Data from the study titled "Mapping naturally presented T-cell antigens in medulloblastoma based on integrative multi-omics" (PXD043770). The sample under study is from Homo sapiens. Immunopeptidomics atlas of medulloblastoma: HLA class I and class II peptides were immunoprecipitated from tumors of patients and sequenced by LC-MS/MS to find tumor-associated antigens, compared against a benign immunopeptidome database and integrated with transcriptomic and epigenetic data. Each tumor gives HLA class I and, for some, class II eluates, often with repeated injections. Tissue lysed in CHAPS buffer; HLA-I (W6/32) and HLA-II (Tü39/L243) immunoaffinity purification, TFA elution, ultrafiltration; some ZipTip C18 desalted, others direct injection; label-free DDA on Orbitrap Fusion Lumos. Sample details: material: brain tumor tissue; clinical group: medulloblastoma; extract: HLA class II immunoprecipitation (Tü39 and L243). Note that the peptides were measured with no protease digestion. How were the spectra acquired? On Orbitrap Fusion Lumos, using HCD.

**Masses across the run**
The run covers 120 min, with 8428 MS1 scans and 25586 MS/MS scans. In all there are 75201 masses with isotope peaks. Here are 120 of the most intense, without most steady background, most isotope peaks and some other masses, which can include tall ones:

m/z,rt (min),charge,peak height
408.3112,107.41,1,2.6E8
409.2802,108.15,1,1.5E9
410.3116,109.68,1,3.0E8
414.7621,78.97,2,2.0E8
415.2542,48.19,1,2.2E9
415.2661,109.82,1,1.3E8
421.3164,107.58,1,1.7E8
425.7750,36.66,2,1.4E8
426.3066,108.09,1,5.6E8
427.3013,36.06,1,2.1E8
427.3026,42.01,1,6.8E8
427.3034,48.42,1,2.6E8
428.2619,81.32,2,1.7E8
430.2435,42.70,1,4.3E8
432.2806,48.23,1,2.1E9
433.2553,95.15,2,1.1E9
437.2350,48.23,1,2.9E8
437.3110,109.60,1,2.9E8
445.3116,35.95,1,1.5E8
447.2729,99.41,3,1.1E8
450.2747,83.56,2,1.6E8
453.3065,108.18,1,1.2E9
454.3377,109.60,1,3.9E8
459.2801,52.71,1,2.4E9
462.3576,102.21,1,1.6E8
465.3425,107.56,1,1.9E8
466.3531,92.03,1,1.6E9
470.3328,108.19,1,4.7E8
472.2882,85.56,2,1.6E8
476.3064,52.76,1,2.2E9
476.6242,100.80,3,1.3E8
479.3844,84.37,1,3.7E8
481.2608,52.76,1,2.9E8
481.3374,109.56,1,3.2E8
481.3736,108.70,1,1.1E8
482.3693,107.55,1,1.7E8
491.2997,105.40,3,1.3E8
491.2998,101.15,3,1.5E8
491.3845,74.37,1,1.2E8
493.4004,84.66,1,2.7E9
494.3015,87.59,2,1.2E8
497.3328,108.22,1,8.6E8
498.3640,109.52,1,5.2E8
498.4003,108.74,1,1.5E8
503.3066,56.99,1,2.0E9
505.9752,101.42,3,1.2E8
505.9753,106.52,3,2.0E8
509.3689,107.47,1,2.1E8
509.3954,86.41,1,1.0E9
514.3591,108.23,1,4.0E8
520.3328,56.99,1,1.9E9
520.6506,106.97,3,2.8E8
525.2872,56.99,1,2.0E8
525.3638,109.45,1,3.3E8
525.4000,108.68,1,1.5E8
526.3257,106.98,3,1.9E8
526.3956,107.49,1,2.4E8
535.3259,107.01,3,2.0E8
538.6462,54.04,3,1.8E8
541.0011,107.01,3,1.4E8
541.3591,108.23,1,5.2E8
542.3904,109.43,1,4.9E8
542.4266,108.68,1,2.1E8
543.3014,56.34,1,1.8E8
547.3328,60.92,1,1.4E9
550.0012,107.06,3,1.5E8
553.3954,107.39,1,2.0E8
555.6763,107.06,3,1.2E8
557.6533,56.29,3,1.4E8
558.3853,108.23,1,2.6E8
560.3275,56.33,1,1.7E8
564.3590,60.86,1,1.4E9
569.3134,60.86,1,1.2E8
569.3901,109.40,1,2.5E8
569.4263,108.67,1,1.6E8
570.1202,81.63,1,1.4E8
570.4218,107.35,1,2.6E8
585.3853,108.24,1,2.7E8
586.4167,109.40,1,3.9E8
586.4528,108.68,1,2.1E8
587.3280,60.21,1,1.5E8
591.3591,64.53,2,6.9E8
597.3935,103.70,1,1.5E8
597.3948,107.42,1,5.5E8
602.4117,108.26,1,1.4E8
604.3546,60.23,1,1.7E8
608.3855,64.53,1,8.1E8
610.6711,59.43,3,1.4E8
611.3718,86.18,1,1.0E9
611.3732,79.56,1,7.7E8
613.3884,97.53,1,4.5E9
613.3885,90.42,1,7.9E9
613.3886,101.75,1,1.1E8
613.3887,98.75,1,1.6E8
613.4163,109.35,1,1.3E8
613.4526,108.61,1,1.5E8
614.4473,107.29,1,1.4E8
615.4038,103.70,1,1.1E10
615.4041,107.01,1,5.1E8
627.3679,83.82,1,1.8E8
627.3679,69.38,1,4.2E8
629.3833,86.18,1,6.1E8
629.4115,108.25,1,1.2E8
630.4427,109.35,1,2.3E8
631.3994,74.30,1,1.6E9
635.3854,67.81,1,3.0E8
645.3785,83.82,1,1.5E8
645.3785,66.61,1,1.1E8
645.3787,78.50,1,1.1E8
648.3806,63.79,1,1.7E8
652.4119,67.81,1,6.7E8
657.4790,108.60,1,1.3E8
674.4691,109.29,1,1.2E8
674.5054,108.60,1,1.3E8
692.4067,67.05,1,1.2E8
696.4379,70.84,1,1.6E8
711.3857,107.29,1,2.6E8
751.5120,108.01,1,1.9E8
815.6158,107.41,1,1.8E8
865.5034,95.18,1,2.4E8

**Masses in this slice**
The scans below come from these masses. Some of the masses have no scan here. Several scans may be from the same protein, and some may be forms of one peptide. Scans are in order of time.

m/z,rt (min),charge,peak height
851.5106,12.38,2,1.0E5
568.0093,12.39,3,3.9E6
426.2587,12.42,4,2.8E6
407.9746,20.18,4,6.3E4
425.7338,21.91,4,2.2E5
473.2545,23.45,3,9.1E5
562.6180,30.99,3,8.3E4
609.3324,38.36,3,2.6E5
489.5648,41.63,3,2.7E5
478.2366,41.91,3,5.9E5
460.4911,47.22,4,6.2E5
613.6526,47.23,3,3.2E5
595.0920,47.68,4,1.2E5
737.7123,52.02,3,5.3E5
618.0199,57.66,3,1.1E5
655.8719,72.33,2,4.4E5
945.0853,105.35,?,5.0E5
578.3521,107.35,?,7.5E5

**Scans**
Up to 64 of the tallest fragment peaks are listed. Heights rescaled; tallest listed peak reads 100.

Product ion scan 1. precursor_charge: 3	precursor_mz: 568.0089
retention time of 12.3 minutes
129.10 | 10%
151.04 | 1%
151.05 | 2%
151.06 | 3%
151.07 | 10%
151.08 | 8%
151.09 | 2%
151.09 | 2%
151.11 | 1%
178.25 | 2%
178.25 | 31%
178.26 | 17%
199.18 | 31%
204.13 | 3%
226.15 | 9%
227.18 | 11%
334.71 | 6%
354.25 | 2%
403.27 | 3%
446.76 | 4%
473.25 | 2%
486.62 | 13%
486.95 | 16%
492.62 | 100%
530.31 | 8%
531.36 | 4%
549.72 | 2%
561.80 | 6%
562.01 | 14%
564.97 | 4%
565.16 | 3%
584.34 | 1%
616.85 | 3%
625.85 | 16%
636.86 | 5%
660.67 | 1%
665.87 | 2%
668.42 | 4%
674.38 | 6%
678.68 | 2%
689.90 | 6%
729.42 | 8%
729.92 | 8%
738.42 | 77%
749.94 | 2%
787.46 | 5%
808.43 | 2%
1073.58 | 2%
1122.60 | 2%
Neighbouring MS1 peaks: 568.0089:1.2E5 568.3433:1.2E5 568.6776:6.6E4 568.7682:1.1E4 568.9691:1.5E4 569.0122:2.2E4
Putative peptide: LLPKKTESHHKAKGK [0.99]
Protein: Histone H2A type 1-B/E (H2AC4, P04908) (or a close relative)
Peak identities: y1-18 (129.10); a2 (199.18); y2 (204.13); internal PK (226.15); b2 (227.18); y6^2 (334.71); internal PKK (354.25); y4 (403.27); y8^2 (446.76); y13^3 (492.62); y14^3 (530.31); y5 (531.36); y10^2 (561.80); parent-18^3 (562.01); internal PKKTE (584.34); y11-18^2 (616.85); y11^2 (625.85); y6 (668.42); y12^2 (689.90); y13-18^2 (729.42); y13-18^2 13C (729.92); y13^2 (738.42); b13^2 (749.94); y10 (1122.60)

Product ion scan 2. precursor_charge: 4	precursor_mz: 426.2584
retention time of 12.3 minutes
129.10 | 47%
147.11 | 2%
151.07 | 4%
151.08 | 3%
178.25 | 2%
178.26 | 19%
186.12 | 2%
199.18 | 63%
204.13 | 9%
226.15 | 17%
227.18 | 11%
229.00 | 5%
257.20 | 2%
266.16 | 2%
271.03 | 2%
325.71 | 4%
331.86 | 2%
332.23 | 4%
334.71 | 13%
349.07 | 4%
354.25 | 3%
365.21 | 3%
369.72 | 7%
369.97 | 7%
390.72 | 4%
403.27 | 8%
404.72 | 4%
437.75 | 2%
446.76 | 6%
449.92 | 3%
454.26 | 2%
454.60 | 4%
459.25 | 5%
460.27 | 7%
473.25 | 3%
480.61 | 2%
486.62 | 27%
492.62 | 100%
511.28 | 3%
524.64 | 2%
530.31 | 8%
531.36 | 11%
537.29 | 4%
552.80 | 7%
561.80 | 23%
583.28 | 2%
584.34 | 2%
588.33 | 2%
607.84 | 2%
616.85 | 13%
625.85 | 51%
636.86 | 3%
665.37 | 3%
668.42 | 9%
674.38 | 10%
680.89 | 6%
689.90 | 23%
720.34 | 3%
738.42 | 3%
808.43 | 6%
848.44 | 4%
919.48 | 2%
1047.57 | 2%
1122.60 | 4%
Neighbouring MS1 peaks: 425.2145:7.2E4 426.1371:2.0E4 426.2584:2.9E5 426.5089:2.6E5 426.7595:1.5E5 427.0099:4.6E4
Same neutral mass as scan 1, at another charge and at about the same time. The peaks in common include scan 1's y8^2, y10, y10^2, y11^2, y12^2, y13^2, y13^3 and y14^3.
Putative peptide: LLPKKTESHHKAKGK [0.99]
Protein: Histone H2A type 1-B/E (H2AC4, P04908) (or a close relative)
Peak identities: y1-18 (129.10); y1 (147.11); y2-18 (186.12); a2 (199.18); y2 (204.13); internal PK (226.15); b2 (227.18); internal KK (257.20); internal HK (266.16); y3 (332.23); y6^2 (334.71); internal PKK (354.25); y13^4 (369.72); y13^4 13C (369.97); y4 (403.27); y8-18^2 (437.75); y8^2 (446.76); y12^3 (460.27); y13^3 (492.62); y9^2 (511.28); y14^3 (530.31); y5 (531.36); y10-18^2 (552.80); y10^2 (561.80); internal PKKTE (584.34); y11-18^2 (616.85); y11^2 (625.85); y6 (668.42); y12-18^2 (680.89); y12^2 (689.90); y13^2 (738.42); y10 (1122.60)

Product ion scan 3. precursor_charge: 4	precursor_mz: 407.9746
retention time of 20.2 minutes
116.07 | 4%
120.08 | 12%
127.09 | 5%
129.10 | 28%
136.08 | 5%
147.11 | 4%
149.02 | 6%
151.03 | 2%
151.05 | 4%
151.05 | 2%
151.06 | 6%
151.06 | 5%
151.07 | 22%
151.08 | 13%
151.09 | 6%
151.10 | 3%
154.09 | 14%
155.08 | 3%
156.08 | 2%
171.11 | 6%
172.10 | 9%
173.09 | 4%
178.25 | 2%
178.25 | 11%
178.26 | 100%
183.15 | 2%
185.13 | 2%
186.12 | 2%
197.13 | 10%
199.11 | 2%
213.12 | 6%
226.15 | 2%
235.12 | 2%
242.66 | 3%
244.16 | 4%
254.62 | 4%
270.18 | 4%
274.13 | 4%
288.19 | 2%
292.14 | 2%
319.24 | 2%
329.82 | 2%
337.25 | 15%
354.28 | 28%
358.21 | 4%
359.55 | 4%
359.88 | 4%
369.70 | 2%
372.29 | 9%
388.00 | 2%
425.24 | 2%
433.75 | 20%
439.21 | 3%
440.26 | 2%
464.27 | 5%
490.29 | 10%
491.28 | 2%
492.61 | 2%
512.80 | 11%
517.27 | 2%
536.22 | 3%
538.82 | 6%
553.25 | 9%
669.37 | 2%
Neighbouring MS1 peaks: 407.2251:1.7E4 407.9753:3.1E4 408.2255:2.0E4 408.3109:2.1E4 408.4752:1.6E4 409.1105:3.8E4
Putative peptide: GPHFNPLSRKHGGPK [0.99]
Protein: Superoxide dismutase [Cu-Zn] (SOD1, P00441)
Peak identities: F immonium (120.08); a2 (127.09); y1-18 (129.10); y1 (147.11); b2 (155.08); y2-18 (226.15); y2 (244.16); b3-18 (274.13); b3 (292.14); y4 (358.21); y10^3 (359.55); y10^3 13C (359.88); y8-17^2 (425.24); y8^2 (433.75); b4 (439.21); y9^2 (490.29); b5-17 (536.22); y10^2 (538.82); b5 (553.25); y12^2 (669.37)

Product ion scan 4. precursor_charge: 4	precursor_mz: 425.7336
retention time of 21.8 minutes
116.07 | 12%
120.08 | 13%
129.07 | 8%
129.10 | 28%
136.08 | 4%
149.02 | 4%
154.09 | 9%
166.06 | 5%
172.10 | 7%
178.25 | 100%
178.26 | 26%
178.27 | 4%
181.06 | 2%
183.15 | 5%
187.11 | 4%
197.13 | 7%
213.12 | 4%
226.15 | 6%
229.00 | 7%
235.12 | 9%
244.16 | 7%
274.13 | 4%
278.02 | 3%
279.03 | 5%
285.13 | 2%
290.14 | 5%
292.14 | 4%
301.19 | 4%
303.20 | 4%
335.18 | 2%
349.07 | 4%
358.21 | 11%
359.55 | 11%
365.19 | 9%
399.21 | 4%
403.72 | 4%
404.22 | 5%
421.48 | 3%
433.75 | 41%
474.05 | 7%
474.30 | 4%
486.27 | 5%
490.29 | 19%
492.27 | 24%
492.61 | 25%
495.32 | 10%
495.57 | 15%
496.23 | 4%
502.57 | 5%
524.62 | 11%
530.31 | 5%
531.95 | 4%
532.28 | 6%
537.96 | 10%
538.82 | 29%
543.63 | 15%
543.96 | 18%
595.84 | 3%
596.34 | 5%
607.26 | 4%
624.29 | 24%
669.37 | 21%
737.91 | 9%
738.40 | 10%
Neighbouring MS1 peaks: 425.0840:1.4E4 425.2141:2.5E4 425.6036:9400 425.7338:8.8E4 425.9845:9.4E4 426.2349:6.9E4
Relative to scan 3, the neutral mass is about 71.04 Da heavier. Shared peaks include that scan's y2, y4, y8^2, y9^2, y10^2, y10^3 and y12^2. Moved by the same mass: scan 3's b5 to 624.29 (b6 here).
Putative peptide: AGPHFNPLSRKHGGPK [0.99]
Protein: Superoxide dismutase [Cu-Zn] (SOD1, P00441)
Peak identities: F immonium (120.08); b2 (129.07); y1-18 (129.10); y2-18 (226.15); y2 (244.16); internal GPH (292.14); y3 (301.19); y4 (358.21); y10^3 (359.55); parent-17^4 (421.48); y8^2 (433.75); y9^2 (490.29); y13^3 (492.27); y13^3 13C (492.61); internal PHFN (496.23); y14^3 (524.62); y10-17^2 (530.31); y10^2 (538.82); y15^3 (543.63); y15^3 13C (543.96); y11^2 (595.84); b6-17 (607.26); b6 (624.29); y12^2 (669.37); y13^2 (737.91); y13^2 13C (738.40)

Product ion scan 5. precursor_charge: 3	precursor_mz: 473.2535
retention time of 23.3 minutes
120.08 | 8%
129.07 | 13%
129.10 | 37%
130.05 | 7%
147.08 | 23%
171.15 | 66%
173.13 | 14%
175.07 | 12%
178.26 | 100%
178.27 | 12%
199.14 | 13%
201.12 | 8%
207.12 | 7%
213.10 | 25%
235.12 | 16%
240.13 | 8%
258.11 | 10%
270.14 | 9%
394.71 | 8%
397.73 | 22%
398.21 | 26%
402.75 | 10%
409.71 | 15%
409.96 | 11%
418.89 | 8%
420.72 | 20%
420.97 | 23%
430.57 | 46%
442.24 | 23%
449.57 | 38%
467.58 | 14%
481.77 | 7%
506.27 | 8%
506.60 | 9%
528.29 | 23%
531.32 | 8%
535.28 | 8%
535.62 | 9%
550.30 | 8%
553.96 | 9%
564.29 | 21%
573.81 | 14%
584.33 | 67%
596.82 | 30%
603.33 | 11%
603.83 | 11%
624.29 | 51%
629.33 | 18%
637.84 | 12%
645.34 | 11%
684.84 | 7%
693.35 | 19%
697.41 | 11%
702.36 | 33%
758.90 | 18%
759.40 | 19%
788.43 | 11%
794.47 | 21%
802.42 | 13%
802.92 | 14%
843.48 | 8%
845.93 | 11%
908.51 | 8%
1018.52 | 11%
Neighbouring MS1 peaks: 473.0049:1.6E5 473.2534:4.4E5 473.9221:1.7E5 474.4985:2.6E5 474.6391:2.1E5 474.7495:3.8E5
Compared with scan 4, the neutral mass is about 282.17 Da lighter. The peaks in common include scan 4's b2 and b6. Shifted by that mass, divided by the ion's charge: scan 4's y10^2 to 397.73 (y7^2 here), y12^2 to 528.29 (y9^2 here), y13^2 to 596.82 (y10^2 here), y13^3 to 398.21 (y10^3 here), y14^3 to 430.57 (y11^3 here).
Putative peptide: AGPHFNPLSRKHG [0.99]
Protein: Superoxide dismutase [Cu-Zn] (SOD1, P00441)
Peak identities: F immonium (120.08); b2 (129.07); y2 (213.10); y7^2 (397.73); y10^3 (398.21); y11^3 (430.57); y12^3 (449.57); parent-17^3 (467.58); y9^2 (528.29); y5 (584.33); y10^2 (596.82); b11^2 (603.33); b11^2 13C (603.83); b6 (624.29); y11^2 (645.34); y6 (697.41); y7 (794.47); y8 (908.51)

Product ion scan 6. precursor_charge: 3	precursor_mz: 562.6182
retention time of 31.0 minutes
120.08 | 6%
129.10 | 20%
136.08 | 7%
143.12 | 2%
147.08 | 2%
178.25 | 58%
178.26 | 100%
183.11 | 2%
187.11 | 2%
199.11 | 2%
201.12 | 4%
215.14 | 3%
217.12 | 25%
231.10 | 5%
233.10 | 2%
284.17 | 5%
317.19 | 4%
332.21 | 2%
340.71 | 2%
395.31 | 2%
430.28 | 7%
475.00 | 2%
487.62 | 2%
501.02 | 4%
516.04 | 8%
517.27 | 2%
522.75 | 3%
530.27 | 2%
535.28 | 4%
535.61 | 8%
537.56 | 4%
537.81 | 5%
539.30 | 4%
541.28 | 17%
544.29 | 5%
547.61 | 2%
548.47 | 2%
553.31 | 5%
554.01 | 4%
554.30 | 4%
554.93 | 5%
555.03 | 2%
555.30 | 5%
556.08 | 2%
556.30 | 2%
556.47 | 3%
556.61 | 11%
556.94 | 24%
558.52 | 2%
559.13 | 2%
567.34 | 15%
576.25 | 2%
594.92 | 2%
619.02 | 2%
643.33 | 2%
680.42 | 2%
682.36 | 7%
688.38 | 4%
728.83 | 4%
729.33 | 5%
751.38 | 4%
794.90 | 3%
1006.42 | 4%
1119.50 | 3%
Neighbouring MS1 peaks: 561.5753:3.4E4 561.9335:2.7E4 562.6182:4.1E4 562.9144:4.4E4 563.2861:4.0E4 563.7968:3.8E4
Putative peptide: QTDRTGEM(ox)ALHLAAR [0.90]
Protein: Neurogenic locus notch homolog protein 2 (NOTCH2, Q04721)
Peak identities: y5^2 (284.17); y3 (317.19); y6^2 (340.71); y4 (430.28); parent-64^3 (541.28); parent-18^3 (556.61); parent-17^3 (556.94); y5 (567.34); y6 (680.42); b9 (1006.42); b10 (1119.50)

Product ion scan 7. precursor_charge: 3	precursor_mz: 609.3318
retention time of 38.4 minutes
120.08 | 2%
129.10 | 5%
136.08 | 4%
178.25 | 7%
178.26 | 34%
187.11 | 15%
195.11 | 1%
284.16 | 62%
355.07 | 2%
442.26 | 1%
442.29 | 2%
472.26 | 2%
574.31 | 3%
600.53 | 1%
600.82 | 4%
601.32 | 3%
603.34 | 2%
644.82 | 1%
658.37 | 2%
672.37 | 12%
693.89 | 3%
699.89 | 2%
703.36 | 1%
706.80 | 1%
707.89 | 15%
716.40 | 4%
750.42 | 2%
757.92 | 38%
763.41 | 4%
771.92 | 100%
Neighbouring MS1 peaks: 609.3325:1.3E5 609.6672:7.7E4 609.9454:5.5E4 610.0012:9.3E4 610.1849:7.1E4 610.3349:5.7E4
Putative peptide: APQMRAAPRPAPVAQPPA [0.90]
Protein: Coiled-coil-helix-coiled-coil-helix domain-containing protein 2 (CHCHD2, Q9Y6H1) (or a close relative)
Peak identities: y2 (187.11); internal PP (195.11); y3 (284.16); b11^2 (574.31); b13^2 (672.37); b14^2 (707.89); b15-17^2 (763.41); b15^2 (771.92)

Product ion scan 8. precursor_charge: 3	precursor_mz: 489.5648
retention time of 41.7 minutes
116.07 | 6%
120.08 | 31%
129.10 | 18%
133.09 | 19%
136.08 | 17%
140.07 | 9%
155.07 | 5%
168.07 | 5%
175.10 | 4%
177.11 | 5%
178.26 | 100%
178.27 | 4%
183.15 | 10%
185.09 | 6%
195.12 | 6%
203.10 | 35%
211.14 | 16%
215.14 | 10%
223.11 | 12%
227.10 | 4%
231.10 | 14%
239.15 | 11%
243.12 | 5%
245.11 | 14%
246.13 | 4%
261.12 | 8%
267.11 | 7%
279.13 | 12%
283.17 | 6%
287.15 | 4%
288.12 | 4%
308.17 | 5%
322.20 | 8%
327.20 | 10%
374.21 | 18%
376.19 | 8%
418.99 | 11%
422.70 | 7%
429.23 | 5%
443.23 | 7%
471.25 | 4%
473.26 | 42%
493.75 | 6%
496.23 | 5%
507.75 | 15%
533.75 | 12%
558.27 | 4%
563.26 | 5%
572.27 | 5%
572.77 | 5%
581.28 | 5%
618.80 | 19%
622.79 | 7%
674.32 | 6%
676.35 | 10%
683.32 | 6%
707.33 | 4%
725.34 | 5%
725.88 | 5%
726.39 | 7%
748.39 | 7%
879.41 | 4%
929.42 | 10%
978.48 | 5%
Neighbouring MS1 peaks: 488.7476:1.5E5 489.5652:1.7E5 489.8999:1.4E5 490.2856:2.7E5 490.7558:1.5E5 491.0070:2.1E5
Putative peptide: TEGLHGFHVHEFG [0.99]
Protein: Superoxide dismutase [Cu-Zn] (SOD1, P00441)
Peak identities: F immonium (120.08); a2 (203.10); y2 (223.11); b2 (231.10); b3 (288.12); internal GLH (308.17); y9^2 (533.75); b10^2 (558.27); y10-18^2 (581.28); y11^2 (618.80); b11^2 (622.79); y12-18^2 (674.32); y12^2 (683.32); y6-18 (707.33); y6 (725.34); b8 (879.41); y8 (929.42); b9 (978.48)

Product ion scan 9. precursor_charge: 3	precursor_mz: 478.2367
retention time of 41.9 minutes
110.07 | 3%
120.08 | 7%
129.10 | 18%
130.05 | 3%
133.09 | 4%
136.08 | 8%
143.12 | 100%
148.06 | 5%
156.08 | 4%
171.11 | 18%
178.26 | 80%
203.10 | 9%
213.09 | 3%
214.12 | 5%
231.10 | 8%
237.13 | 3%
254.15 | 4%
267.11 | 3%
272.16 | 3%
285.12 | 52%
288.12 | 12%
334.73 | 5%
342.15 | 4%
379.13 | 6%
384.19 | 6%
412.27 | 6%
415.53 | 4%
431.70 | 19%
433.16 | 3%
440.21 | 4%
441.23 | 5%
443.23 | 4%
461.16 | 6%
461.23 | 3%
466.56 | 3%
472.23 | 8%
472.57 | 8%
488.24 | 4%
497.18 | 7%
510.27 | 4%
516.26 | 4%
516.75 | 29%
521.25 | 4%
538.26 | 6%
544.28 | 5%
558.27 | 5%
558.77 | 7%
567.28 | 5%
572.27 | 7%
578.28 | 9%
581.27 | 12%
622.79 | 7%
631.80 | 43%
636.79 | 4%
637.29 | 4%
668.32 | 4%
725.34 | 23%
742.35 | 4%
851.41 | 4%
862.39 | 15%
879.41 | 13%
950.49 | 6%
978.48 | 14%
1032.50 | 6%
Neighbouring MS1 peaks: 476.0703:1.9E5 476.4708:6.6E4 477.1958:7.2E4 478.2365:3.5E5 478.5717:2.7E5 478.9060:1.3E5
Putative peptide: GLTEGLHGFHVHE [0.99]
Protein: Superoxide dismutase [Cu-Zn] (SOD1, P00441)
Peak identities: H immonium (110.07); F immonium (120.08); y1-18 (130.05); a2 (143.12); y1 (148.06); b2 (171.11); internal TE-28 (203.10); internal TE-18 (213.09); internal TE (231.10); internal HV (237.13); b3-18 (254.15); y2-18 (267.11); b3 (272.16); y2 (285.12); internal TEG (288.12); internal HGF (342.15); y3 (384.19); y7^2 (431.70); b5-18 (440.21); internal GFHV (441.23); parent-18^3 (472.23); parent-18^3 13C (472.57); y8^2 (488.24); b10-18^2 (516.26); y9^2 (516.75); y4 (521.25); y10-18^2 (572.27); y10^2 (581.27); y11-18^2 (622.79); y11^2 (631.80); y5 (668.32); y6 (725.34); y7 (862.39); y9 (1032.50)

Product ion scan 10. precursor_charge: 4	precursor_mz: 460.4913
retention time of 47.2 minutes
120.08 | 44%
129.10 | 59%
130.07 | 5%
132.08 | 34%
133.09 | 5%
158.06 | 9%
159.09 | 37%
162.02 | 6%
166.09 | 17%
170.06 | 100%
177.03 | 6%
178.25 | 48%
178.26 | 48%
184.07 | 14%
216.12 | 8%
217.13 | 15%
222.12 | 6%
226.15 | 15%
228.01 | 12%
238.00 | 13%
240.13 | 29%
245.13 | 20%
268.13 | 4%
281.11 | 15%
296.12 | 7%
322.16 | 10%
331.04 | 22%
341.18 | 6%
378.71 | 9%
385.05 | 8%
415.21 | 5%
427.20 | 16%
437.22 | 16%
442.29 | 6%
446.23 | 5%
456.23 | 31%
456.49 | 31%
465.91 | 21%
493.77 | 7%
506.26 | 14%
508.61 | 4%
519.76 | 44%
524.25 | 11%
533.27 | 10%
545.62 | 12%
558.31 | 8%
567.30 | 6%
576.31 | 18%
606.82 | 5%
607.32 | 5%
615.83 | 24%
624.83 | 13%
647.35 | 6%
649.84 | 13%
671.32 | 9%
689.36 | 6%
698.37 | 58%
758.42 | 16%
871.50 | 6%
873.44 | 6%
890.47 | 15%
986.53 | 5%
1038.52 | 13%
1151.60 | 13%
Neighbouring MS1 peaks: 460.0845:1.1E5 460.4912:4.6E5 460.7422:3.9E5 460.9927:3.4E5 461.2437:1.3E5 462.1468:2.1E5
Putative peptide: WEKPFISSRTTPKDF [0.99]
Protein: Kallistatin (SERPINA4, P29622)
Peak identities: F immonium (120.08); W immonium (159.09); y1 (166.09); y2 (281.11); internal PKD (341.18); b3-17 (427.20); parent-17^4 (456.23); parent-17^4 13C (456.49); y12^3 (465.91); y4 (506.26); y13^3 (508.61); y9^2 (519.76); b4-17 (524.25); y10-18^2 (567.30); y10^2 (576.31); y11^2 (649.84); b5-17 (671.32); y12-18^2 (689.36); y12^2 (698.37); y9 (1038.52); y10 (1151.60)

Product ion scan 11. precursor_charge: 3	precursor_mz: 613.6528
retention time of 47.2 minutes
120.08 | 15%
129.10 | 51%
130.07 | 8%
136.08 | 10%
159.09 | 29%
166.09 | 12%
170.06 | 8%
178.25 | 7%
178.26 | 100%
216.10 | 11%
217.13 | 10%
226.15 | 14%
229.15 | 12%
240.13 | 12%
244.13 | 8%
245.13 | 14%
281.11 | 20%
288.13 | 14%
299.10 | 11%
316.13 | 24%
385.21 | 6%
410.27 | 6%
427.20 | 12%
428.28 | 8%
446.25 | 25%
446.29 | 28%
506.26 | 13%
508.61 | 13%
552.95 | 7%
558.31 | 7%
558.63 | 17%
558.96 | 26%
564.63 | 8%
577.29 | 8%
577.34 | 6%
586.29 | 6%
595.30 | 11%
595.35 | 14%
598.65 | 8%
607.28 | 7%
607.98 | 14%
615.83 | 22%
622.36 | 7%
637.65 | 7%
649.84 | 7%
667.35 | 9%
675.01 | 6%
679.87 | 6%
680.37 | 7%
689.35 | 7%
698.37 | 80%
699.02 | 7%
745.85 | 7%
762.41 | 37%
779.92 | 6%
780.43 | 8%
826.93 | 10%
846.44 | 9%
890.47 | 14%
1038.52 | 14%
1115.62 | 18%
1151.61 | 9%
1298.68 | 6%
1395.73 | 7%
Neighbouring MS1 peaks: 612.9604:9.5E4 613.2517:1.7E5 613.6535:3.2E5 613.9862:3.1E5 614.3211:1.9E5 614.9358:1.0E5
Same neutral mass as scan 10, at another charge and at about the same time. Shared peaks include scan 10's y1, y2, y4, y9, y10, y11^2, y12^2 and y13^3.
Putative peptide: WEKPFISSRTTPKDF [0.99]
Protein: Kallistatin (SERPINA4, P29622)
Peak identities: F immonium (120.08); W immonium (159.09); y1 (166.09); y2 (281.11); a2 (288.13); b2 (316.13); b3-17 (427.20); y4 (506.26); y13^3 (508.61); y11^2 (649.84); b11^2 (667.35); y12^2 (698.37); y13^2 (762.41); b13^2 (779.92); b13^2 13C (780.43); y14^2 (826.93); y7-18 (846.44); y9 (1038.52); y10 (1151.61); y11 (1298.68); y12 (1395.73)

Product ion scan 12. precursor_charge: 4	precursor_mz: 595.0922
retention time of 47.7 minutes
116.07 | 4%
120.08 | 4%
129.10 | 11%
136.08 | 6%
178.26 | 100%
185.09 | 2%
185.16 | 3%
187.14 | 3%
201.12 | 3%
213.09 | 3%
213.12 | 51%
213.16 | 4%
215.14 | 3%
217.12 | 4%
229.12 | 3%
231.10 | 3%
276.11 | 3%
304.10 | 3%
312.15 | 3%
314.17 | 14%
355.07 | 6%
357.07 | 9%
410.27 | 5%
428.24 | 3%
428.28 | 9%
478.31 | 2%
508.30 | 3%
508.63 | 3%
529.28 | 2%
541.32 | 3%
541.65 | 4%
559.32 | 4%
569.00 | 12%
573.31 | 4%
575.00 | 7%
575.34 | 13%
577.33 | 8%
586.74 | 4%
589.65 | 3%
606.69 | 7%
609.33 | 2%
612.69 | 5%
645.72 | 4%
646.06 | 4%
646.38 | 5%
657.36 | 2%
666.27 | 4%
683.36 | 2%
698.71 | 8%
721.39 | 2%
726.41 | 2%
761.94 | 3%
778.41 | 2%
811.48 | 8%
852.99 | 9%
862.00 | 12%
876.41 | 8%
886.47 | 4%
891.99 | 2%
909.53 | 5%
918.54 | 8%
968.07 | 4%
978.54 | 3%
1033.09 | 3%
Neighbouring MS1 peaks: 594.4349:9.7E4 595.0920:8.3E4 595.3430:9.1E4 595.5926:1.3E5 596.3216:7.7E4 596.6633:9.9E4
Putative peptide: RPGSKVNKKEVVEAVTIVETPP [0.90]
Protein: Large ribosomal subunit protein uL3 (RPL3, P39023)
Peak identities: y1 (116.07); y2 (213.12); y3 (314.17); b14^3 (508.30); b14^3 13C (508.63); b15^3 (541.32); b15^3 13C (541.65); b16^3 (575.00); b16^3 13C (575.34); b17^3 (612.69); b18^3 (645.72); b14^2 (761.94); b15^2 (811.48); b16-18^2 (852.99); b16^2 (862.00); b17-18^2 (909.53); b17^2 (918.54); b18^2 (968.07)

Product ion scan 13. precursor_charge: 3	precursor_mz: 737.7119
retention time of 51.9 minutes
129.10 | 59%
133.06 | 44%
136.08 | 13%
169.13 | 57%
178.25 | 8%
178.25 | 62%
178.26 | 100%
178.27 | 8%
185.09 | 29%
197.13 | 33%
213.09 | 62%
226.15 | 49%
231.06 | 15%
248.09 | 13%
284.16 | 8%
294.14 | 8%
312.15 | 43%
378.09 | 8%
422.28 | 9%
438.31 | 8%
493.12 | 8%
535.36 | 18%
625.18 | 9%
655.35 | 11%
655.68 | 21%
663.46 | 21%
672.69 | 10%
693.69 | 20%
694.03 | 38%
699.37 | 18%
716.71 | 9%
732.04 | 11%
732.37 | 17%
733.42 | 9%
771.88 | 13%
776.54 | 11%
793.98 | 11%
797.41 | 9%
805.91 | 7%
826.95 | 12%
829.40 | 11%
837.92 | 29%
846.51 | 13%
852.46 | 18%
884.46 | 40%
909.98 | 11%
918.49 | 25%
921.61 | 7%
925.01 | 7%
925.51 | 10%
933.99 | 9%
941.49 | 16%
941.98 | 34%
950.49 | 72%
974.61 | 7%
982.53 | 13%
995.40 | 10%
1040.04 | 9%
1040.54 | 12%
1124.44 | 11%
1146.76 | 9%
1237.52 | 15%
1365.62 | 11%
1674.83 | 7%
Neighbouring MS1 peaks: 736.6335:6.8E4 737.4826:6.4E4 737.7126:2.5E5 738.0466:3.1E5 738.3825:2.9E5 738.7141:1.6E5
Putative peptide: DPVPKPVIKIEKIEDM(ox)DDN [0.99]
Protein: CD48 antigen (CD48, P09326)
Peak identities: y1 (133.06); internal PV-28 (169.13); a2 (185.09); internal PV (197.13); b2 (213.09); internal PK (226.15); y2-17 (231.06); y2 (248.09); a3 (284.16); b3-18 (294.14); b3 (312.15); internal DM(ox)D (378.09); internal PVPK (422.28); internal KPVI (438.31); y4-17 (493.12); internal PKPVI (535.36); y5 (625.18); internal PKPVIK (663.46); y18^3 (699.37); parent-17^3 (732.04); parent-17^3 13C (732.37); b7 (733.42); b14^2 (793.98); y14-17^2 (829.40); y14^2 (837.92); b8 (846.51); y16-64^2 (918.49); b16^2 (925.01); b16^2 13C (925.51); y16-18^2 (941.49); y16-17^2 (941.98); y16^2 (950.49); b9 (974.61); b17^2 (982.53); y8 (995.40); b18^2 (1040.04); b18^2 13C (1040.54); y9 (1124.44); y10 (1237.52); y11 (1365.62); y14 (1674.83)

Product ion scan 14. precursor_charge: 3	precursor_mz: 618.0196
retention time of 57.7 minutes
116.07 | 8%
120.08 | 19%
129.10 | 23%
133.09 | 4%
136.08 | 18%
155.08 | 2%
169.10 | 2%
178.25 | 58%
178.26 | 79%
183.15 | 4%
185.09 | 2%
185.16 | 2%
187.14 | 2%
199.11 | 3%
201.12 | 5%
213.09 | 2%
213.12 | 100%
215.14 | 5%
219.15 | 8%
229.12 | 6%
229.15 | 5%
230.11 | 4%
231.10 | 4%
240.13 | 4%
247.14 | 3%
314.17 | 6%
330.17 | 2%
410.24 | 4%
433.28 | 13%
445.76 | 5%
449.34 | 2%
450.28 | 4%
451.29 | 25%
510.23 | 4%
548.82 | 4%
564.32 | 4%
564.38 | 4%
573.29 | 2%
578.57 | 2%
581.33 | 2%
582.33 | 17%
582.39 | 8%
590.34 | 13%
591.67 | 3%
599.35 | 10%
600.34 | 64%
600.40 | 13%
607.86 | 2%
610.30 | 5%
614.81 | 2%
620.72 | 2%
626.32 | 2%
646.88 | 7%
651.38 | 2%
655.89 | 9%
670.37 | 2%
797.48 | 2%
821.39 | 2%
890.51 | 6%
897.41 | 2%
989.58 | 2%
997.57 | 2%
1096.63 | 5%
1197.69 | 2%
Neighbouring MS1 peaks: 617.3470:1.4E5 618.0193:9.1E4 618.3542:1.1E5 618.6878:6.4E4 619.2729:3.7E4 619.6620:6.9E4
Against scan 12, the neutral mass is about 525.30 Da lighter. Shared peaks include that scan's y1, y2 and y3. Shifted by that mass, divided by the ion's charge: scan 12's b15^2 to 548.82 (b10^2 here), b17^2 to 655.89 (b12^2 here).
Putative peptide: VNKKEVVEAVTIVETPP [0.99]
Protein: Large ribosomal subunit protein uL3 (RPL3, P39023)
Peak identities: y1 (116.07); y2 (213.12); y3 (314.17); internal VET (330.17); b10^2 (548.82); b5-17 (582.33); b11-18^2 (590.34); b5 (599.35); b12-18^2 (646.88); b12^2 (655.89); b7 (797.48); b9 (997.57); b10 (1096.63); b11 (1197.69)

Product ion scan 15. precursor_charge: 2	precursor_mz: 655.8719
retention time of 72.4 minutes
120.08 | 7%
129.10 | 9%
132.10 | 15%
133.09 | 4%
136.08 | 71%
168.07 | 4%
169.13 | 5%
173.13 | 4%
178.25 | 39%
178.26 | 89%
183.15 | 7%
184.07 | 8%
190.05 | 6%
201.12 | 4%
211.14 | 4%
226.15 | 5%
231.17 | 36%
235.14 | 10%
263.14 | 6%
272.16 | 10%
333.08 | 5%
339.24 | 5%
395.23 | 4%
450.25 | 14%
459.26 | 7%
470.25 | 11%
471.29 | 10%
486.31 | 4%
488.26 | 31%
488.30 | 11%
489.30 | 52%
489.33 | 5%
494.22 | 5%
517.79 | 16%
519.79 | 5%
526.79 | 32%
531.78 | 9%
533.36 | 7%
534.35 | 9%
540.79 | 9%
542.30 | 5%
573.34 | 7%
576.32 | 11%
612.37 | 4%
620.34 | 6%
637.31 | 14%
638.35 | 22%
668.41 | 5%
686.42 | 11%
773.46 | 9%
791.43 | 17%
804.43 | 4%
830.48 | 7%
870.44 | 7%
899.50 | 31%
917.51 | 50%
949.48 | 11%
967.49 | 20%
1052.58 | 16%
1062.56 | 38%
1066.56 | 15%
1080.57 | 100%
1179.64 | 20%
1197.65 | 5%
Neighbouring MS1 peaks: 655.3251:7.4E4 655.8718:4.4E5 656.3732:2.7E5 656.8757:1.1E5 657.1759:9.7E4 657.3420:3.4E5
Putative peptide: LPKFSISGSYVL [0.99]
Protein: Kallistatin (SERPINA4, P29622)
Peak identities: F immonium (120.08); y1 (132.10); Y immonium (136.08); internal SI-28 (173.13); a2 (183.15); internal SI (201.12); b2 (211.14); internal PK (226.15); y2 (231.17); internal YV-28 (235.14); internal YV (263.14); b3 (339.24); b9-18^2 (450.25); b9^2 (459.26); b4 (486.31); b10-18^2 (531.78); b10^2 (540.79); b5 (573.34); b6-18 (668.41); b6 (686.42); b7 (773.46); b8 (830.48); b9-18 (899.50); b9 (917.51); a10 (1052.58); b10-18 (1062.56); b10 (1080.57); b11 (1179.64); y11 (1197.65)

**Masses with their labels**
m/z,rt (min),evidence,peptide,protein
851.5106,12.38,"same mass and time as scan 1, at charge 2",LLPKKTESHHKAKGK,H2AC4 (or a close relative)
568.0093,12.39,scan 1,LLPKKTESHHKAKGK,H2AC4 (or a close relative)
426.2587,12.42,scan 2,LLPKKTESHHKAKGK,H2AC4 (or a close relative)
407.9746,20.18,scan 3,GPHFNPLSRKHGGPK,SOD1
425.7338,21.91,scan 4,AGPHFNPLSRKHGGPK,SOD1
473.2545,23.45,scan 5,AGPHFNPLSRKHG,SOD1
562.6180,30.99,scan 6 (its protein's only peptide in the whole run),QTDRTGEM(ox)ALHLAAR,NOTCH2 (rests on one peptide)
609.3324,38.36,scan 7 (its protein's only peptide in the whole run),APQMRAAPRPAPVAQPPA,CHCHD2 (or a close relative) (rests on one peptide)
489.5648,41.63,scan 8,TEGLHGFHVHEFG,SOD1
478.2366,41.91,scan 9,GLTEGLHGFHVHE,SOD1
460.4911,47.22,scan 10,WEKPFISSRTTPKDF,SERPINA4
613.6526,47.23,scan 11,WEKPFISSRTTPKDF,SERPINA4
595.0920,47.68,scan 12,RPGSKVNKKEVVEAVTIVETPP,RPL3
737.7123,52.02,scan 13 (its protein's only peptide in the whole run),DPVPKPVIKIEKIEDM(ox)DDN,CD48 (rests on one peptide)
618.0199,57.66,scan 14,VNKKEVVEAVTIVETPP,RPL3
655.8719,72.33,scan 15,LPKFSISGSYVL,SERPINA4
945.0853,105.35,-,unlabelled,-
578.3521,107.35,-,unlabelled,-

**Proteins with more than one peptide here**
- Scans 3, 4, 5, 8 and 9: 5 peptides of Superoxide dismutase [Cu-Zn] (SOD1, P00441). These scans cover residues 38-52 and 61-76 of its 154 residues.
- Scans 10, 11 and 15: 2 peptides of Kallistatin (SERPINA4, P29622). These scans cover residues 219-233 and 318-329 of its 427 residues.
- Scans 12 and 14: 2 peptides of Large ribosomal subunit protein uL3 (RPL3, P39023). These scans cover residues 62-83 of its 403 residues.